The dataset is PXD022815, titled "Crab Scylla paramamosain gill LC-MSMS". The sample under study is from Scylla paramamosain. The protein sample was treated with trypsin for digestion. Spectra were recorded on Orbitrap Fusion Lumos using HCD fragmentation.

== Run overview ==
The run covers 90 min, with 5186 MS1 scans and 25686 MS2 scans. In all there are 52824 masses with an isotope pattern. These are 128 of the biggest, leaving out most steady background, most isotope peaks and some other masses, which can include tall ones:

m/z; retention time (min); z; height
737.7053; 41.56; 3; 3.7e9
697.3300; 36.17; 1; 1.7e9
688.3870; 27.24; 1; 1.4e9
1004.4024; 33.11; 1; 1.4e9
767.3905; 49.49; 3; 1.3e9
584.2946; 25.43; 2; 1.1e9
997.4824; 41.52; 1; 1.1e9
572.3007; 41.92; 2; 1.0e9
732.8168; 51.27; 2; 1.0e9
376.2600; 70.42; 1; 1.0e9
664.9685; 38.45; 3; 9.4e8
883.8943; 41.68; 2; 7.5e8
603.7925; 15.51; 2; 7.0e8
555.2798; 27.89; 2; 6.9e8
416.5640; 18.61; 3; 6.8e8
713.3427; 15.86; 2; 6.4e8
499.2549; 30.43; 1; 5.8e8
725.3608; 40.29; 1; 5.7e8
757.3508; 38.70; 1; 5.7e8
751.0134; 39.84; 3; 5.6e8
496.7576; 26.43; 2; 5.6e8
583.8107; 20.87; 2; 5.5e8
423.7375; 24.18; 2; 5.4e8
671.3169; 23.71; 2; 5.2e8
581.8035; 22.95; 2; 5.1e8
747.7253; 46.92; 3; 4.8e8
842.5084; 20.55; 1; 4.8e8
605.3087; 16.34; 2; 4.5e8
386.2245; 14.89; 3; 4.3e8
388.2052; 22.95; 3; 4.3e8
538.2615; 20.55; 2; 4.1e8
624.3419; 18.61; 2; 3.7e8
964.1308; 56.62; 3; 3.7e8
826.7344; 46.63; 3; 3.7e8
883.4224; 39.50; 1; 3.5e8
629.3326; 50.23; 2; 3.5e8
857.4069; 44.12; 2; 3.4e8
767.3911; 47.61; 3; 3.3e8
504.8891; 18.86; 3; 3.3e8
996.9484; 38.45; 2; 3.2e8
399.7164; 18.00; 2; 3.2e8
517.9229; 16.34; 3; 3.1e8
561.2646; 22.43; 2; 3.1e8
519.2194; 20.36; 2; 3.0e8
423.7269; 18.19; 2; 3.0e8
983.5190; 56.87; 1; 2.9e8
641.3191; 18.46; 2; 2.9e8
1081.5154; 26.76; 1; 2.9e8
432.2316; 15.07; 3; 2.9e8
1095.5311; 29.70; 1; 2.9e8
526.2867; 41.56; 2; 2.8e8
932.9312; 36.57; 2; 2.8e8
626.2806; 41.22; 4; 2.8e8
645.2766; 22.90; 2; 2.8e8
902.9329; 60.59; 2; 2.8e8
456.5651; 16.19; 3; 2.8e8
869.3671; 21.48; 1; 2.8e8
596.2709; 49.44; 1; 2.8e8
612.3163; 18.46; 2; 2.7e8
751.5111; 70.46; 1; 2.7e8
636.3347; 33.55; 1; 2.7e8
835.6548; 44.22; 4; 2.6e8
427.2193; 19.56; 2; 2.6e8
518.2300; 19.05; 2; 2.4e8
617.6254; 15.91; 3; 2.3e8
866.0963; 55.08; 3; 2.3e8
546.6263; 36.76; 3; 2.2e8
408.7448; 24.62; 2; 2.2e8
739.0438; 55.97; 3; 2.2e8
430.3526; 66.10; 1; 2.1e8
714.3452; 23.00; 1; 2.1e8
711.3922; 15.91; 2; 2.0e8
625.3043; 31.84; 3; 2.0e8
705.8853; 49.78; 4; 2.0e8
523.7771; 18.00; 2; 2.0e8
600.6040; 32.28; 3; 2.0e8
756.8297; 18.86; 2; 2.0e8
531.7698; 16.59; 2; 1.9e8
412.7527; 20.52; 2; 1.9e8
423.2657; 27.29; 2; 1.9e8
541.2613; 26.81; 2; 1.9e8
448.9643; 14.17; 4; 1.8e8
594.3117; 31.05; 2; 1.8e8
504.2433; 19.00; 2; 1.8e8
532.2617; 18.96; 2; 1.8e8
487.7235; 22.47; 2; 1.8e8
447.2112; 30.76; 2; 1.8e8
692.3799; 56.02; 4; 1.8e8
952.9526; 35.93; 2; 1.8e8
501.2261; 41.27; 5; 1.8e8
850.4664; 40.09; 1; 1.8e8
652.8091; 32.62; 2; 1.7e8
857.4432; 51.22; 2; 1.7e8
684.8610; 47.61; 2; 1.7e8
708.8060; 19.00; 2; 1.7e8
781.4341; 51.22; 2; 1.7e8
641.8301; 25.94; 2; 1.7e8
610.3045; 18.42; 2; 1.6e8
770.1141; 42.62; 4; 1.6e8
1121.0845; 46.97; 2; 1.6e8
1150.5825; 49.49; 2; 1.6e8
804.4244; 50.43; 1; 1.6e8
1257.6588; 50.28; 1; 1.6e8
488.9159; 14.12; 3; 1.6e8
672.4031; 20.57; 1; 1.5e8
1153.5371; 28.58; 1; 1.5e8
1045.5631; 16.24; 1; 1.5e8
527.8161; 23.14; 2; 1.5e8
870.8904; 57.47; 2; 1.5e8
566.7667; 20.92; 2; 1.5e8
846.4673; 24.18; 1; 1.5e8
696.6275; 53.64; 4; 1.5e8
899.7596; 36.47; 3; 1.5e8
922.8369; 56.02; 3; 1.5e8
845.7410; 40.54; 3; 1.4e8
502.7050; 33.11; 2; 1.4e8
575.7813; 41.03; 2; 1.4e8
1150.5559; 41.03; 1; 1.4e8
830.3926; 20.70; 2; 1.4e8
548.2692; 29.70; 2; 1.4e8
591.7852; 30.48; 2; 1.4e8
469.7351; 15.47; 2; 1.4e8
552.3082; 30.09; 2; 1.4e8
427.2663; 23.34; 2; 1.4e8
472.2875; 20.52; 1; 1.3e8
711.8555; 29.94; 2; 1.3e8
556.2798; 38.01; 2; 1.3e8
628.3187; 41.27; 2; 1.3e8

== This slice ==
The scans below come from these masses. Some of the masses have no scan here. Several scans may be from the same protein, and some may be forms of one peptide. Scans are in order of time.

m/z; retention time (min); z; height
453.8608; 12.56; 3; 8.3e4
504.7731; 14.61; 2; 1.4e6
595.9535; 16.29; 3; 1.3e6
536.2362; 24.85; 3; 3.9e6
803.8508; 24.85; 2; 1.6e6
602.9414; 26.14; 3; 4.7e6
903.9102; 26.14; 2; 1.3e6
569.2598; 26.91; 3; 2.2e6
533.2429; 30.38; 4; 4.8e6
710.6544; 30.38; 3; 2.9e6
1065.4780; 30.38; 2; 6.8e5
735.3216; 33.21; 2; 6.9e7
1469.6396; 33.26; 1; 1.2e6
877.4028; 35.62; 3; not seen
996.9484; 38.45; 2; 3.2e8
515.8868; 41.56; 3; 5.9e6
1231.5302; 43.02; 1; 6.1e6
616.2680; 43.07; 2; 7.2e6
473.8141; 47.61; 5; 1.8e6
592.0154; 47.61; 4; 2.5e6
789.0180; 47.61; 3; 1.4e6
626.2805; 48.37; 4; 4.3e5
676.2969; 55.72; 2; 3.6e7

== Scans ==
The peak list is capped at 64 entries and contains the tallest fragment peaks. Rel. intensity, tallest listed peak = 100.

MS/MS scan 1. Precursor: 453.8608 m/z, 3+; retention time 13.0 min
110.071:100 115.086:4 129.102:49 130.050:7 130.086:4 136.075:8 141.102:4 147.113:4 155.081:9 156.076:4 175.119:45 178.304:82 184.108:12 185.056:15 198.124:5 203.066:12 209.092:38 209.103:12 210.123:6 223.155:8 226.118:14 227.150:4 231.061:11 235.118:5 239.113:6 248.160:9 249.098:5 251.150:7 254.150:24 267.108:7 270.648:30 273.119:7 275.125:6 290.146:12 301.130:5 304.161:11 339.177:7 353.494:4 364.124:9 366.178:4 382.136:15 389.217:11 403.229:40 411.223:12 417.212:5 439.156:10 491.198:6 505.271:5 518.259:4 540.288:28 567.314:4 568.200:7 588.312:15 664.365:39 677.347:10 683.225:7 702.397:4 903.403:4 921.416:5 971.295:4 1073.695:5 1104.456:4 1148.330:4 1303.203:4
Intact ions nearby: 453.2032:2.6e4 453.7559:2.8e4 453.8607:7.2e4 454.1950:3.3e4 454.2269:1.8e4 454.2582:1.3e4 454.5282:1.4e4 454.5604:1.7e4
Candidates: {"DDAHEDHHIDR": "99%"}
Peaks accounted for: imm. H = 110.071, y1 = 175.119, a2 = 203.066, b2 = 231.061, y4²⁺ = 270.648, y2-NH3 = 273.119, y2 = 290.146, y5²⁺ = 339.177, y8³⁺ = 353.494, internal-HED-H2O = 364.124, internal-HID = 366.178, internal-HED = 382.136, y3 = 403.229, b4 = 439.156, y4 = 540.288, b5 = 568.200, y5 = 677.347, b6 = 683.225, y7-H2O = 903.403, y7 = 921.416

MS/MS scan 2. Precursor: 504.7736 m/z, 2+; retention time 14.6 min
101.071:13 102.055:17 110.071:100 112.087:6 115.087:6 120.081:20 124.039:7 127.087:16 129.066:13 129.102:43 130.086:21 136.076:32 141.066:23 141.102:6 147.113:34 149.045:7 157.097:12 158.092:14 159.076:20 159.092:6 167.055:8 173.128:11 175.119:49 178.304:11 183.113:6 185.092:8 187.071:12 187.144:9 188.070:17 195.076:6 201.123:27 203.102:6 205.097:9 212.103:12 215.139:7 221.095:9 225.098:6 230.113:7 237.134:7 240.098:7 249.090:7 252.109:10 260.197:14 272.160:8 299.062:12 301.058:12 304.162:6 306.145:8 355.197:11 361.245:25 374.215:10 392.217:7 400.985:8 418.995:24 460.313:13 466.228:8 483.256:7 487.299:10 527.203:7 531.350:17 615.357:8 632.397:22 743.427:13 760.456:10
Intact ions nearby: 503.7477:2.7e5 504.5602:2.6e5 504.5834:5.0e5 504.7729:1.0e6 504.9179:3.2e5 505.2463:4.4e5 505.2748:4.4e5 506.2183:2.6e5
Candidates: {"M(+15.99)TQTAVTIK": "99%"}
Peaks accounted for: imm. Q = 101.071, y1-H2O = 129.102, y1-NH3 = 130.086, y1 = 147.113, b2-CH4SO = 185.092, a2 = 221.095, b2 = 249.090, y2 = 260.197, y3 = 361.245, y4 = 460.313, y5 = 531.350, y6 = 632.397, y7-NH3 = 743.427, y7 = 760.456

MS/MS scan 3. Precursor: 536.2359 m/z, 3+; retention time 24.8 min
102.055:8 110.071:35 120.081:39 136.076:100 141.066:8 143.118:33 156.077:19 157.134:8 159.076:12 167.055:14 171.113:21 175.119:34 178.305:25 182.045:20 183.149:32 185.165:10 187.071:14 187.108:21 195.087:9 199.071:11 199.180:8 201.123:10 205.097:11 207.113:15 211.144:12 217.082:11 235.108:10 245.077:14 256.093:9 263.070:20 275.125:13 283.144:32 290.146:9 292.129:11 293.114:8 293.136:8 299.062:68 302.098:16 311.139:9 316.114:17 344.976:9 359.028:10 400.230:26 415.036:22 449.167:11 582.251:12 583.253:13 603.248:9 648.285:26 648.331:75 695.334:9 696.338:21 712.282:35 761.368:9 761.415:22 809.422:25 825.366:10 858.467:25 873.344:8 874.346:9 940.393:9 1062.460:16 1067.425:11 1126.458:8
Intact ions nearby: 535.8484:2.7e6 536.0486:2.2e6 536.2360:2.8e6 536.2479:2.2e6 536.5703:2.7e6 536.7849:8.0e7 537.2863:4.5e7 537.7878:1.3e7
Candidates: {"VAYFGEDIGM(+15.99)NTHH": "90%"}
Peaks accounted for: imm. E = 102.055, imm. H = 110.071, imm. F = 120.081, imm. Y = 136.076, a2 = 143.118, y1 = 156.077, b2 = 171.113, y2-H2O = 275.125, y2 = 293.136, internal-GED = 302.098, internal-FGED = 449.167, y6-CH4SO = 648.285, y6 = 712.282, y7-CH4SO = 761.368, y7 = 825.366, y8 = 940.393, y10-CH4SO = 1062.460, y10 = 1126.458

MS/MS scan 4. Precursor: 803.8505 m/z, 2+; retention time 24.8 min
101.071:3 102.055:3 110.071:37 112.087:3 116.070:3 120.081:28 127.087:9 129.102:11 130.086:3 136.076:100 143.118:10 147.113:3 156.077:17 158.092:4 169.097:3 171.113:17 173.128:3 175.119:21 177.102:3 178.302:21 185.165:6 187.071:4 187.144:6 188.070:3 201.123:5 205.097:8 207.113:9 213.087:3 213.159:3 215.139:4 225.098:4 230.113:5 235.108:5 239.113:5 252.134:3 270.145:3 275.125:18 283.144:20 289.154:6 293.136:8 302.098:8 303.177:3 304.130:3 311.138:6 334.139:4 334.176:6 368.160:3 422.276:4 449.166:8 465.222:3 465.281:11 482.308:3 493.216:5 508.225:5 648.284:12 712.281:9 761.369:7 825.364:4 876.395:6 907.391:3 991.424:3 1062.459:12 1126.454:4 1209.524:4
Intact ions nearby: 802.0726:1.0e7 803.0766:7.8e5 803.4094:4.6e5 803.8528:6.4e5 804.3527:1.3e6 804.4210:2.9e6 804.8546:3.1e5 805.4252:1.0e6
The same neutral mass as scan 3, at another charge and at about the same time. Shared peaks include scan 3's b2, y1, y2, y6, y7 and y10.
Candidates: {"VAYFGEDIGM(+15.99)NTHH": "99%"}
Peaks accounted for: imm. E = 102.055, imm. H = 110.071, imm. F = 120.081, imm. Y = 136.076, a2 = 143.118, y1 = 156.077, b2 = 171.113, internal-FG-CO = 177.102, internal-GE = 187.071, internal-FG = 205.097, internal-AY-CO = 207.113, internal-AY = 235.108, internal-TH = 239.113, y2-H2O = 275.125, internal-YF-CO = 283.144, y2 = 293.136, internal-GED = 302.098, internal-YF = 311.138, internal-FGE = 334.139, b3 = 334.176, internal-YFG = 368.160, internal-FGED = 449.166, y4 = 508.225, y6-CH4SO = 648.284, y6 = 712.281, y7-CH4SO = 761.369, y7 = 825.364, y8-CH4SO = 876.395, y10-CH4SO = 1062.459, y10 = 1126.454, y11-CH4SO = 1209.524

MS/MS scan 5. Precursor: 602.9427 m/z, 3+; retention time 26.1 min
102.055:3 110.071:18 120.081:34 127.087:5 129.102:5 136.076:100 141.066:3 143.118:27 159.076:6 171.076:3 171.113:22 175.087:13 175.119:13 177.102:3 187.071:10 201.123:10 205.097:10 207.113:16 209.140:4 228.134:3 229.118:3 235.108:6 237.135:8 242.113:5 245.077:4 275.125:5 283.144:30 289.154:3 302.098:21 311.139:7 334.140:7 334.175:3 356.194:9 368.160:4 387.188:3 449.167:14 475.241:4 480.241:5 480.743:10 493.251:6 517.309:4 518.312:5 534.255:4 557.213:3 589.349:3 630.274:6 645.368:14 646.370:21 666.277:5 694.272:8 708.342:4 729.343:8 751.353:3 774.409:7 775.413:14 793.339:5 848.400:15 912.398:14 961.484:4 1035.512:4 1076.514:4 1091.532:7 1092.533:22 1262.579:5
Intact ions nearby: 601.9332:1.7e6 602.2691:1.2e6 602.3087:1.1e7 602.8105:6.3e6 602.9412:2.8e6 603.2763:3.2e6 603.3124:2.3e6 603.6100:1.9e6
Compared with scan 4, this peptide measures about 200.12 Da heavier. Recurring here: scan 4's b2 and b3. Shifted by that mass: scan 4's y1 to 356.194 (y3 here), y2 to 493.251 (y4 here), y4 to 708.342 (y6 here), y6 to 912.398 (y8 here).
Candidates: {"VAYFGEDIGM(+15.99)NTHHVT": "85%"}
Peaks accounted for: y1-H2O = 102.055, imm. H = 110.071, imm. F = 120.081, imm. Y = 136.076, a2 = 143.118, b2 = 171.113, y2-H2O = 201.123, internal-GED = 302.098, internal-FGE = 334.140, b3 = 334.175, y3 = 356.194, internal-YFG = 368.160, internal-FGED = 449.167, y4-H2O = 475.241, y4 = 493.251, y6 = 708.342, y8-CH4SO = 848.400, y8 = 912.398, y9-CH4SO = 961.484, y10-CH4SO = 1076.514, y12-CH4SO = 1262.579

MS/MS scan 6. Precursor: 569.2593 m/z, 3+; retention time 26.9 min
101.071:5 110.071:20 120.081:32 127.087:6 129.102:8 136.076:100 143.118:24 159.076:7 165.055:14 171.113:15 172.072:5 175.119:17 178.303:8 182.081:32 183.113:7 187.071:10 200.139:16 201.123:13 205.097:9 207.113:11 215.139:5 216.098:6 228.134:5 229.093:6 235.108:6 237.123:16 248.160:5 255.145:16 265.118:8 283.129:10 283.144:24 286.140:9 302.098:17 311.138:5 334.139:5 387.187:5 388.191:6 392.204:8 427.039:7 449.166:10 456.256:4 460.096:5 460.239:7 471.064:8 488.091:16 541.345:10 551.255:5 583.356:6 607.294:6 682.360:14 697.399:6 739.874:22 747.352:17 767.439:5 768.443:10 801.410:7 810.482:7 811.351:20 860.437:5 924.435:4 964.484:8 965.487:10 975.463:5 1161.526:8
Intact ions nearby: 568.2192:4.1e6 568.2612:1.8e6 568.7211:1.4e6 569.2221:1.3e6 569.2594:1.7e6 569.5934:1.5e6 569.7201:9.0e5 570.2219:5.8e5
Against scan 4, this peptide measures about 99.07 Da heavier. The peaks in common include that scan's b2. Shifted by that mass: scan 4's y1 to 255.145 (y2 here), y2 to 392.204 (y3 here), y4 to 607.294 (y5 here), y6 to 811.351 (y7 here), y7 to 924.435 (y8 here).
Candidates: {"VAYFGEDIGM(+15.99)NTHHV": "90%"}
Peaks accounted for: imm. H = 110.071, imm. F = 120.081, imm. Y = 136.076, a2 = 143.118, b2 = 171.113, y2 = 255.145, internal-DIG = 286.140, internal-GED = 302.098, internal-FGE = 334.139, y3 = 392.204, internal-FGED = 449.166, y5 = 607.294, y7-CH4SO = 747.352, y7 = 811.351, y8-CH4SO = 860.437, y8 = 924.435, y9-CH4SO = 975.463, y11-CH4SO = 1161.526

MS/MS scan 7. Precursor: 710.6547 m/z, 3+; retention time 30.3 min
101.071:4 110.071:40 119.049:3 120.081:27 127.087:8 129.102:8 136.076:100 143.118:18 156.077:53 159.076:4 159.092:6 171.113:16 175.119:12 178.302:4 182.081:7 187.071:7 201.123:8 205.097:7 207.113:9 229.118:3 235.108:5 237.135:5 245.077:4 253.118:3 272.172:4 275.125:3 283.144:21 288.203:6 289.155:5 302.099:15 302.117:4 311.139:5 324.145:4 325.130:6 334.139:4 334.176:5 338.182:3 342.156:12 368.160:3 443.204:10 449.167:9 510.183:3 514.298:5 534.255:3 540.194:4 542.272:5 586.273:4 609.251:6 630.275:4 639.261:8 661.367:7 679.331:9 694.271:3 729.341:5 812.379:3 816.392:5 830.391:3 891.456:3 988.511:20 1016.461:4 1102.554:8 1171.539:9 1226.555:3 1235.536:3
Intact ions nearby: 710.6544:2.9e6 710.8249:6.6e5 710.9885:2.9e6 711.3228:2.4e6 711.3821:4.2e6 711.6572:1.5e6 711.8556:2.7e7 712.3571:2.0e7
Against scan 5, this peptide measures about 323.14 Da heavier. Shared peaks include scan 5's b2 and b3. Shifted by that mass: that scan's y3 to 679.331 (y5 here), y4 to 816.392 (y6 here), y8 to 1235.536 (y10 here).
Candidates: {"VAYFGEDIGM(+15.99)NTHHVTWH": "99%"}
Peaks accounted for: imm. H = 110.071, imm. F = 120.081, imm. Y = 136.076, a2 = 143.118, y1 = 156.077, internal-GE-CO = 159.076, imm. W = 159.092, b2 = 171.113, internal-GE = 187.071, internal-VT = 201.123, internal-FG = 205.097, internal-AY-CO = 207.113, internal-DI = 229.118, internal-AY = 235.108, internal-HV = 237.135, internal-ED = 245.077, internal-HH = 275.125, internal-YF-CO = 283.144, internal-GED = 302.099, internal-YF = 311.139, y2-H2O = 324.145, internal-FGE = 334.139, b3 = 334.176, internal-HVT = 338.182, y2 = 342.156, internal-YFG = 368.160, y3 = 443.204, internal-FGED = 449.167, y4 = 542.272, y5 = 679.331, y6 = 816.392, y10-CH4SO = 1171.539, y10 = 1235.536

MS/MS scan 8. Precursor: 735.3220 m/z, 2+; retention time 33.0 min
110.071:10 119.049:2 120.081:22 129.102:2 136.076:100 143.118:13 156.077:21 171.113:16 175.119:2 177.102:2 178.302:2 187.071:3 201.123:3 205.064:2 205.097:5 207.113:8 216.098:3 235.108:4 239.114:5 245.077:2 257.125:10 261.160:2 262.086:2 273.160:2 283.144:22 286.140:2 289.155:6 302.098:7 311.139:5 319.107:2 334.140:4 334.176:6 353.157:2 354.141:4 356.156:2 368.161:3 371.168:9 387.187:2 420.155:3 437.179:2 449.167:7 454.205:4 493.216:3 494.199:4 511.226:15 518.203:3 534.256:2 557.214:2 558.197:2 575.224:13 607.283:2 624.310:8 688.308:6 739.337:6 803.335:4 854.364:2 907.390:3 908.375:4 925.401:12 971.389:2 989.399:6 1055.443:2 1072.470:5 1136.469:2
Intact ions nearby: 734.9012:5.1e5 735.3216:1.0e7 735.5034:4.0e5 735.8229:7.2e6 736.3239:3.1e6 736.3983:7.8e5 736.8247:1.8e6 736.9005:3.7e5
Relative to scan 3, this peptide measures about 137.06 Da lighter. Shared peaks include scan 3's b2 and y1. Shifted by that mass: scan 3's y6 to 575.224 (y5 here), y7 to 688.308 (y6 here), y8 to 803.335 (y7 here), y10 to 989.399 (y9 here).
Candidates: {"VAYFGEDIGM(+15.99)NTH": "99%"}
Peaks accounted for: imm. H = 110.071, imm. F = 120.081, imm. Y = 136.076, a2 = 143.118, y1 = 156.077, b2 = 171.113, internal-FG-CO = 177.102, internal-GE = 187.071, internal-GM(+15.99) = 205.064, internal-FG = 205.097, internal-AY-CO = 207.113, internal-NT = 216.098, internal-AY = 235.108, y2-H2O = 239.114, internal-ED = 245.077, y2 = 257.125, internal-M(+15.99)N = 262.086, internal-YF-CO = 283.144, internal-DIG = 286.140, internal-GED = 302.098, internal-YF = 311.139, internal-GM(+15.99)N = 319.107, internal-FGE = 334.140, b3 = 334.176, y3-H2O = 353.157, y3-NH3 = 354.141, internal-YFG = 368.161, y3 = 371.168, internal-GM(+15.99)NT = 420.155, internal-FGED = 449.167, y4-CH4SO = 454.205, y5-CH4SO = 511.226, y4 = 518.203, y5-H2O = 557.214, y5-NH3 = 558.197, y5 = 575.224, y6-CH4SO = 624.310, y6 = 688.308, y7-CH4SO = 739.337, y7 = 803.335, y9-CH4SO = 925.401, y9-H2O = 971.389, y9 = 989.399, y10-CH4SO = 1072.470, y10 = 1136.469

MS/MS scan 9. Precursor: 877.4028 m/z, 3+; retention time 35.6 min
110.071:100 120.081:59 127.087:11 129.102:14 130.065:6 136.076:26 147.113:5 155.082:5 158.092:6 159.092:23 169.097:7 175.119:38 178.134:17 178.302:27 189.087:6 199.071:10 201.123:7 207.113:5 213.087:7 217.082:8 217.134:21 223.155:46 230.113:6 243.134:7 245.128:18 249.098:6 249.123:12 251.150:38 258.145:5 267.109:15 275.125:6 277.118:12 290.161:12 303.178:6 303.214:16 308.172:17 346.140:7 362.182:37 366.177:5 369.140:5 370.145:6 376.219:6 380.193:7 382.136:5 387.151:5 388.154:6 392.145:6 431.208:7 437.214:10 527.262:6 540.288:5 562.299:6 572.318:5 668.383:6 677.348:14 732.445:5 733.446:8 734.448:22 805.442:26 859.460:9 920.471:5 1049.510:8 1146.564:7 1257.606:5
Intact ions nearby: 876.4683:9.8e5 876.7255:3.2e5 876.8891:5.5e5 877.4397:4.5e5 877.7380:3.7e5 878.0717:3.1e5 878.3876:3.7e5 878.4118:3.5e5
Candidates: {"HLEFPFWWDDAHEDHHIDRK": "99%"}
Peaks accounted for: imm. H = 110.071, imm. F = 120.081, y1-H2O = 129.102, y1 = 147.113, imm. W = 159.092, internal-FP-CO = 217.134, a2 = 223.155, internal-LE = 243.134, internal-FP = 245.128, internal-HE-H2O = 249.098, internal-EF-CO = 249.123, b2 = 251.150, internal-HE = 267.109, internal-HH = 275.125, internal-EF = 277.118, y2 = 303.214, b3-H2O = 362.182, internal-HID = 366.177, b3 = 380.193, internal-HED = 382.136, internal-PFW = 431.208, b4 = 527.262, y5 = 668.383, y6 = 805.442, y7 = 920.471, y8 = 1049.510, y10 = 1257.606

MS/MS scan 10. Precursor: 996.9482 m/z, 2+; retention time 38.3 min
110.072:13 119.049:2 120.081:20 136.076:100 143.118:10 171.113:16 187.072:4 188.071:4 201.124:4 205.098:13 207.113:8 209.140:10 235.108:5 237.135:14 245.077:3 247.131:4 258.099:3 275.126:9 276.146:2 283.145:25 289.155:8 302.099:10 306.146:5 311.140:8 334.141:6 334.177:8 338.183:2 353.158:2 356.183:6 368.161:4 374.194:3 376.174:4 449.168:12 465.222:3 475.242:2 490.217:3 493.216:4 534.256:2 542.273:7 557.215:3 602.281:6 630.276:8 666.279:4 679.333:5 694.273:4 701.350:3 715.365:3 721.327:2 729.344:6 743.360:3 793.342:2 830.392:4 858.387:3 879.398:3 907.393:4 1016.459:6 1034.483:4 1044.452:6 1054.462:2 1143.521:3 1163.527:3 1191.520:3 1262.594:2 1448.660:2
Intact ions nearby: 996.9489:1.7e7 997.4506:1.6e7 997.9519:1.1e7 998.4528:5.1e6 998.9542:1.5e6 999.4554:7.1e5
Relative to scan 7, this peptide measures about 137.06 Da lighter. The peaks in common include that scan's b2 and b3. Shifted by that mass: that scan's y2 to 205.098 (y1 here), y3 to 306.146 (y2 here), y5 to 542.273 (y4 here), y6 to 679.333 (y5 here).
Candidates: {"VAYFGEDIGM(+15.99)NTHHVTW": "75%"}
Peaks accounted for: imm. H = 110.072, imm. F = 120.081, imm. Y = 136.076, a2 = 143.118, b2 = 171.113, internal-GE = 187.072, internal-VT = 201.124, y1 = 205.098, internal-AY-CO = 207.113, internal-HV-CO = 209.140, internal-AY = 235.108, internal-HV = 237.135, internal-ED = 245.077, internal-HH-CO = 247.131, internal-HH = 275.126, internal-YF-CO = 283.145, internal-GED = 302.099, y2 = 306.146, internal-YF = 311.140, internal-FGE = 334.141, b3 = 334.177, internal-HVT = 338.183, internal-NTH = 353.158, internal-YFG = 368.161, internal-HHV = 374.194, internal-THH = 376.174, internal-FGED = 449.168, internal-THHV = 475.242, internal-NTHH = 490.217, y4 = 542.273, y5 = 679.333, y9-CH4SO = 1034.483, y11-CH4SO = 1262.594, y13-CH4SO = 1448.660

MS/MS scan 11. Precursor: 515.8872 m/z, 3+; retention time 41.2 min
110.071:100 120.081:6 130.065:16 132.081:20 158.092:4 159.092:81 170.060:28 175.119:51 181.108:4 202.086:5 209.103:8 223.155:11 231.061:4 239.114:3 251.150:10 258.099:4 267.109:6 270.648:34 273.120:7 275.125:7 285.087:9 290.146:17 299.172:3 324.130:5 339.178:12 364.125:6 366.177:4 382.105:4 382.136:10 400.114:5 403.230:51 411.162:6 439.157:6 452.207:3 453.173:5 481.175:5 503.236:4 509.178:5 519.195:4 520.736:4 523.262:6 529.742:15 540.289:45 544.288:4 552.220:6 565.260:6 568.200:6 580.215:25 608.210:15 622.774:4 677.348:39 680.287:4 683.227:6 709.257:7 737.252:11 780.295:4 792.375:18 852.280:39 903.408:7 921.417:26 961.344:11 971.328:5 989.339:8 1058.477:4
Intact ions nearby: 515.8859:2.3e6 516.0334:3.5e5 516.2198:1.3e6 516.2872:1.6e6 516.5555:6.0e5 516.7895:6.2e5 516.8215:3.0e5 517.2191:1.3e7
Compared with scan 1, this peptide measures about 186.08 Da heavier. The peaks in common include scan 1's y1, y2, y3, y4, y4²⁺, y5, y5²⁺ and y7.
Candidates: {"WDDAHEDHHIDR": "99%"}
Peaks accounted for: imm. H = 110.071, y1-NH3 = 158.092, imm. W = 159.092, y1 = 175.119, internal-AH-CO = 181.108, internal-AH = 209.103, internal-HI-CO = 223.155, internal-DD = 231.061, internal-HE-CO = 239.114, internal-HI = 251.150, internal-HE = 267.109, y4²⁺ = 270.648, y2-NH3 = 273.120, internal-HH = 275.125, y2 = 290.146, internal-DAH = 324.130, y5²⁺ = 339.178, internal-HED-H2O = 364.125, internal-HID = 366.177, internal-HED = 382.136, y3 = 403.230, internal-DDAH = 439.157, y7-H2O²⁺ = 452.207, internal-DAHE = 453.173, internal-DHHI = 503.236, internal-HEDH = 519.195, y8-H2O²⁺ = 520.736, y4-NH3 = 523.262, y8²⁺ = 529.742, y4 = 540.289, y9²⁺ = 565.260, y10²⁺ = 622.774, y5 = 677.348, y11²⁺ = 680.287, y6 = 792.375, y7-H2O = 903.408, y7 = 921.417, y8 = 1058.477

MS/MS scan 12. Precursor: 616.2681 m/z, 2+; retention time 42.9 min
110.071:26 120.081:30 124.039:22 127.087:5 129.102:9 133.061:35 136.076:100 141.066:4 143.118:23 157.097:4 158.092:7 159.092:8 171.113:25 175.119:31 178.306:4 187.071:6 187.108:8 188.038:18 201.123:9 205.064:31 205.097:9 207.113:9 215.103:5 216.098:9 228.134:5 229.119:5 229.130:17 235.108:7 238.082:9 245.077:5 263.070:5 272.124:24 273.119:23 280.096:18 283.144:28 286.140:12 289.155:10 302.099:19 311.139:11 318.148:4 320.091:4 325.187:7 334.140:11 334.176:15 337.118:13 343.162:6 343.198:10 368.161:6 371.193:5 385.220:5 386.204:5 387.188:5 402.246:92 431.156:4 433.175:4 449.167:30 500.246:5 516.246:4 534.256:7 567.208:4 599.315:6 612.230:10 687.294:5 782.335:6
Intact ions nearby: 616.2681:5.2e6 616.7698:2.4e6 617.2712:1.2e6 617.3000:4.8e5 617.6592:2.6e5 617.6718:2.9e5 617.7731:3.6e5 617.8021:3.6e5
Compared with scan 8, the neutral mass is about 238.11 Da lighter. Recurring here: that scan's b2 and b3. Shifted by that mass: that scan's y3 to 133.061 (y1 here), y4 to 280.096 (y2 here), y5 to 337.118 (y3 here).
Candidates: {"VAYFGEDIGM(+15.99)N": "99%"}
Peaks accounted for: imm. F = 120.081, y1 = 133.061, imm. Y = 136.076, a2 = 143.118, b2 = 171.113, y2-CH4SO = 216.098, y2-NH3 = 263.070, y3-CH4SO = 273.119, y2 = 280.096, internal-DIG = 286.140, internal-GED = 302.099, internal-IGM(+15.99) = 318.148, y3-NH3 = 320.091, internal-FGE = 334.140, b3 = 334.176, y3 = 337.118, internal-YFG = 368.161, y4-CH4SO = 386.204, y4-NH3 = 433.175, internal-FGED = 449.167, y7-CH4SO = 687.294, b7 = 782.335

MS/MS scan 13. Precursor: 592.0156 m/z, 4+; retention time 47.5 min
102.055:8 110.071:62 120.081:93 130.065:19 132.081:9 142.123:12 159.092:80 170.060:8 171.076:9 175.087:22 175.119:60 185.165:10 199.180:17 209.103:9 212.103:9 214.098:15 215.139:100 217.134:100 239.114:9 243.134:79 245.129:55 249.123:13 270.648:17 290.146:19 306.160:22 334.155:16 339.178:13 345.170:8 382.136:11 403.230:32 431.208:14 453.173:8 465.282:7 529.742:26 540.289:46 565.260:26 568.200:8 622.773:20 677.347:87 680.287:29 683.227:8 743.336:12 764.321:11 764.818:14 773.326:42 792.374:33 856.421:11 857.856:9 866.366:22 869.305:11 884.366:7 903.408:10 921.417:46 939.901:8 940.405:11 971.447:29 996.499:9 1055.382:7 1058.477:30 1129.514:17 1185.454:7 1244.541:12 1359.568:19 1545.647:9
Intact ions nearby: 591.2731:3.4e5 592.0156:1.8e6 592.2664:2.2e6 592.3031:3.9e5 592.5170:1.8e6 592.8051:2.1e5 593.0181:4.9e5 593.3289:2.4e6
Relative to scan 11, this peptide measures about 819.39 Da heavier. Shared peaks include scan 11's y5²⁺, y6, y7, y8, y8²⁺, y9²⁺, y10²⁺ and y11²⁺.
Candidates: {"LEFPFWWDDAHEDHHIDR": "99%"}
Peaks accounted for: imm. E = 102.055, imm. H = 110.071, imm. F = 120.081, imm. W = 159.092, y1 = 175.119, internal-AH = 209.103, a2 = 215.139, internal-FP-CO = 217.134, b2 = 243.134, internal-FP = 245.129, y4²⁺ = 270.648, y2 = 290.146, internal-FW-CO = 306.160, internal-FW = 334.155, y5²⁺ = 339.178, internal-HED = 382.136, y3 = 403.230, internal-PFW = 431.208, internal-DAHE = 453.173, y8²⁺ = 529.742, y4 = 540.289, y9²⁺ = 565.260, y10²⁺ = 622.773, y5 = 677.347, y11²⁺ = 680.287, y12-H2O²⁺ = 764.321, y12-NH3²⁺ = 764.818, y12²⁺ = 773.326, y6 = 792.374, y13-NH3²⁺ = 857.856, y13²⁺ = 866.366, y7-H2O = 903.408, y7 = 921.417, y14²⁺ = 939.901, y14²⁺ 13C = 940.405, y8 = 1058.477, y9 = 1129.514, y10 = 1244.541, y11 = 1359.568, y12 = 1545.647

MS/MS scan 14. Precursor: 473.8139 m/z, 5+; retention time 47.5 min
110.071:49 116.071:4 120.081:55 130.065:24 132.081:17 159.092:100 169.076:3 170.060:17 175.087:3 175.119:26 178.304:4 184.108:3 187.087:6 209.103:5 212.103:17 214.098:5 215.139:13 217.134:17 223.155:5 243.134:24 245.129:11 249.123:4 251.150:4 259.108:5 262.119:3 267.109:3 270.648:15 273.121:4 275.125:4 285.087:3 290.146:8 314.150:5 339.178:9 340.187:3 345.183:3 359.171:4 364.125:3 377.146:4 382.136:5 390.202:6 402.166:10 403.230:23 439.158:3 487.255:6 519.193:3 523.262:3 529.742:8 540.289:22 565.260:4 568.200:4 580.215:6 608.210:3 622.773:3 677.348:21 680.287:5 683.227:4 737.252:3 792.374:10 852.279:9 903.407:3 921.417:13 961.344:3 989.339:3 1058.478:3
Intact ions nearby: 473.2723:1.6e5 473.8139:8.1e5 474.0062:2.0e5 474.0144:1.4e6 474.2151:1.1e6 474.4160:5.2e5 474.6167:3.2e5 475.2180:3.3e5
The same neutral mass as scan 13, in a different charge state and at about the same time. The peaks in common include scan 13's y5²⁺, y6, y7, y8, y8²⁺, y9²⁺, y10²⁺ and y11²⁺.
Candidates: {"LEFPFWWDDAHEDHHIDR": "99%"}
Peaks accounted for: imm. H = 110.071, imm. F = 120.081, imm. W = 159.092, y1 = 175.119, internal-AH = 209.103, a2 = 215.139, internal-FP-CO = 217.134, internal-HI-CO = 223.155, b2 = 243.134, internal-FP = 245.129, internal-HI = 251.150, internal-HE = 267.109, y4²⁺ = 270.648, y2-NH3 = 273.121, internal-HH = 275.125, y2 = 290.146, y5²⁺ = 339.178, internal-HED-H2O = 364.125, internal-HED = 382.136, b3 = 390.202, y3 = 403.230, internal-DDAH = 439.158, b4 = 487.255, internal-HEDH = 519.193, y4-NH3 = 523.262, y8²⁺ = 529.742, y4 = 540.289, y9²⁺ = 565.260, y10²⁺ = 622.773, y5 = 677.348, y11²⁺ = 680.287, y6 = 792.374, y7-H2O = 903.407, y7 = 921.417, y8 = 1058.478

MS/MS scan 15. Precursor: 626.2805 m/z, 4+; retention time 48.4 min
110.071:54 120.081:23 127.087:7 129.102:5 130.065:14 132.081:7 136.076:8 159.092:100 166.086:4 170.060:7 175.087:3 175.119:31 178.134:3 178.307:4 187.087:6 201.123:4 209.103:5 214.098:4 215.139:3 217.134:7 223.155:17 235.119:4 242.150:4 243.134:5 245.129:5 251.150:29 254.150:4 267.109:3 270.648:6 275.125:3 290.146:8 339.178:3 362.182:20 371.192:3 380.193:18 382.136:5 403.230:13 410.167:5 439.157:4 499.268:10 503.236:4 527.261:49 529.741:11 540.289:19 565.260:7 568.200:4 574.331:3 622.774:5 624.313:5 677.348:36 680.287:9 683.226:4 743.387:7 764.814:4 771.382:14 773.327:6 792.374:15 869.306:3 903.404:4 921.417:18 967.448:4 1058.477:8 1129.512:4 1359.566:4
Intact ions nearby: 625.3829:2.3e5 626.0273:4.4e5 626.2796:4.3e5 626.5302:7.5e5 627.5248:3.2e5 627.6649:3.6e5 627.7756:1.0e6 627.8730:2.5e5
Relative to scan 9, the neutral mass is about 128.09 Da lighter. Shared peaks include scan 9's b2, b3 and b4. Shifted by that mass: scan 9's y2 to 175.119 (y1 here), y5 to 540.289 (y4 here), y6 to 677.348 (y5 here), y7 to 792.374 (y6 here), y8 to 921.417 (y7 here).
Candidates: {"HLEFPFWWDDAHEDHHIDR": "99%"}
Peaks accounted for: imm. H = 110.071, imm. F = 120.081, imm. W = 159.092, y1 = 175.119, internal-AH = 209.103, internal-LE-CO = 215.139, internal-FP-CO = 217.134, a2 = 223.155, internal-LE = 243.134, internal-FP = 245.129, b2 = 251.150, internal-HE = 267.109, y4²⁺ = 270.648, internal-HH = 275.125, y2 = 290.146, y5²⁺ = 339.178, b3-H2O = 362.182, b3 = 380.193, internal-HED = 382.136, y3 = 403.230, internal-DDAH = 439.157, a4 = 499.268, internal-DHHI = 503.236, b4 = 527.261, y8²⁺ = 529.741, y4 = 540.289, y9²⁺ = 565.260, y10²⁺ = 622.774, b5 = 624.313, y5 = 677.348, y11²⁺ = 680.287, a6 = 743.387, y12-NH3²⁺ = 764.814, b6 = 771.382, y12²⁺ = 773.327, y6 = 792.374, y7-H2O = 903.404, y7 = 921.417, y8 = 1058.477, y9 = 1129.512, y11 = 1359.566

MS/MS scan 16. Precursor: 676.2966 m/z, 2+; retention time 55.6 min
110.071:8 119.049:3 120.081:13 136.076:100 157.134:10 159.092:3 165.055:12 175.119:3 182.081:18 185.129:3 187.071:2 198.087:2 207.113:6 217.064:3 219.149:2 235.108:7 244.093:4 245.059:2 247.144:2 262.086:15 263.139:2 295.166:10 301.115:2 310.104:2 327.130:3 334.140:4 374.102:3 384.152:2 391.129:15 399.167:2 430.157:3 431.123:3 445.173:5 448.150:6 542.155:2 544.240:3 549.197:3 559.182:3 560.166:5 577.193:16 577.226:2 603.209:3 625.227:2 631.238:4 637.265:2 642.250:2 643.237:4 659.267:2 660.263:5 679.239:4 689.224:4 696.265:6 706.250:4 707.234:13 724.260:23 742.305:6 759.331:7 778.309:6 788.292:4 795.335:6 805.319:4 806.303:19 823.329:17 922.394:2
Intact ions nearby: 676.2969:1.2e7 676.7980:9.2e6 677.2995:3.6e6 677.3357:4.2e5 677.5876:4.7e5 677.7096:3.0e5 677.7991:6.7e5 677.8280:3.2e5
Candidates: {"M(+15.99)NEGEFVYAIY": "50%", "M(+15.99)NEGEFVYALY": "50%"}
The sequence fits with Ile and with Leu.
Fragments explained for the first candidate: imm. F = 120.081, imm. Y = 136.076, internal-AI-CO = 157.134, y1 = 182.081, internal-AI = 185.129, internal-EG = 187.071, b2-CH4SO = 198.087, internal-YA-CO = 207.113, internal-FV-CO = 219.149, internal-YA = 235.108, internal-NE = 244.093, b2-NH3 = 245.059, internal-FV = 247.144, b2 = 262.086, internal-VY = 263.139, y2 = 295.166, internal-NEG = 301.115, b3-CH4SO = 327.130, internal-GEF = 334.140, b3-NH3 = 374.102, b4-CH4SO = 384.152, b3 = 391.129, internal-NEGE = 430.157, b4-NH3 = 431.123, b4 = 448.150, a5 = 549.197, b5-H2O = 559.182, b5-NH3 = 560.166, b5 = 577.193, b6-CH4SO = 660.263, a6 = 696.265, b6-H2O = 706.250, b6-NH3 = 707.234, b6 = 724.260, b7-CH4SO = 759.331, a7 = 795.335, b7-H2O = 805.319, b7-NH3 = 806.303, b7 = 823.329, b8-CH4SO = 922.394

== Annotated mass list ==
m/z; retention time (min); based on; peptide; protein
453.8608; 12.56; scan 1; DDAHEDHHIDR; Hemocyanin subunit 1 (A0A0U1ZVT9)
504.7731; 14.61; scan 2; M(+15.99)TQTAVTIK; Hemocyanin subunit 1 (A0A0U1ZVT9)
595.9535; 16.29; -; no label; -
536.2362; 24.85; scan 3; VAYFGEDIGM(+15.99)NTHH; Hemocyanin subunit 1 (A0A0U1ZVT9)
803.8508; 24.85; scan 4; VAYFGEDIGM(+15.99)NTHH; Hemocyanin subunit 1 (A0A0U1ZVT9)
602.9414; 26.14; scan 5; VAYFGEDIGM(+15.99)NTHHVT; Hemocyanin subunit 1 (A0A0U1ZVT9)
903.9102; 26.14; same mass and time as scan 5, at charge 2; VAYFGEDIGM(+15.99)NTHHVT; Hemocyanin subunit 1 (A0A0U1ZVT9)
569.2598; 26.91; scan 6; VAYFGEDIGM(+15.99)NTHHV; Hemocyanin subunit 1 (A0A0U1ZVT9)
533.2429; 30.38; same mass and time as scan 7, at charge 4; VAYFGEDIGM(+15.99)NTHHVTWH; Hemocyanin subunit 1 (A0A0U1ZVT9)
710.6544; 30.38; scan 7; VAYFGEDIGM(+15.99)NTHHVTWH; Hemocyanin subunit 1 (A0A0U1ZVT9)
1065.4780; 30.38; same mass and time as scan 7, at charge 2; VAYFGEDIGM(+15.99)NTHHVTWH; Hemocyanin subunit 1 (A0A0U1ZVT9)
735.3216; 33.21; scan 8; VAYFGEDIGM(+15.99)NTH; Hemocyanin subunit 1 (A0A0U1ZVT9)
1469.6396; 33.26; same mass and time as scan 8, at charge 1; VAYFGEDIGM(+15.99)NTH; Hemocyanin subunit 1 (A0A0U1ZVT9)
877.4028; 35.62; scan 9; HLEFPFWWDDAHEDHHIDRK; Hemocyanin subunit 1 (A0A0U1ZVT9)
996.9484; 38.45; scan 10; VAYFGEDIGM(+15.99)NTHHVTW (uncertain); Hemocyanin subunit 1 (A0A0U1ZVT9), if the peptide is right
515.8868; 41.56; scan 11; WDDAHEDHHIDR; Hemocyanin subunit 1 (A0A0U1ZVT9)
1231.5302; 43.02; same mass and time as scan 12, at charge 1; VAYFGEDIGM(+15.99)N; Hemocyanin subunit 1 (A0A0U1ZVT9)
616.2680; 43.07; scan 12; VAYFGEDIGM(+15.99)N; Hemocyanin subunit 1 (A0A0U1ZVT9)
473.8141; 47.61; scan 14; LEFPFWWDDAHEDHHIDR; Hemocyanin subunit 1 (A0A0U1ZVT9)
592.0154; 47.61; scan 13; LEFPFWWDDAHEDHHIDR; Hemocyanin subunit 1 (A0A0U1ZVT9)
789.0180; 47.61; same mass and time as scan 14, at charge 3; LEFPFWWDDAHEDHHIDR; Hemocyanin subunit 1 (A0A0U1ZVT9)
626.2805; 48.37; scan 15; HLEFPFWWDDAHEDHHIDR; Hemocyanin subunit 1 (A0A0U1ZVT9)
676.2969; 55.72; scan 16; M(+15.99)NEGEFVYAIY (I or L uncertain); Hemocyanin subunit 1 (A0A0U1ZVT9)

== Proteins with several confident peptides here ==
- Scans 1, 2, 3, 4, 5, 6, 7, 8, 9, 11, 12, 13, 14, 15 and 16: 13 peptides of Hemocyanin subunit 1 (A0A0U1ZVT9). These scans cover residues 132-142, 181-189 and 203-239 of its 676 residues. Scan 10 may belong here too.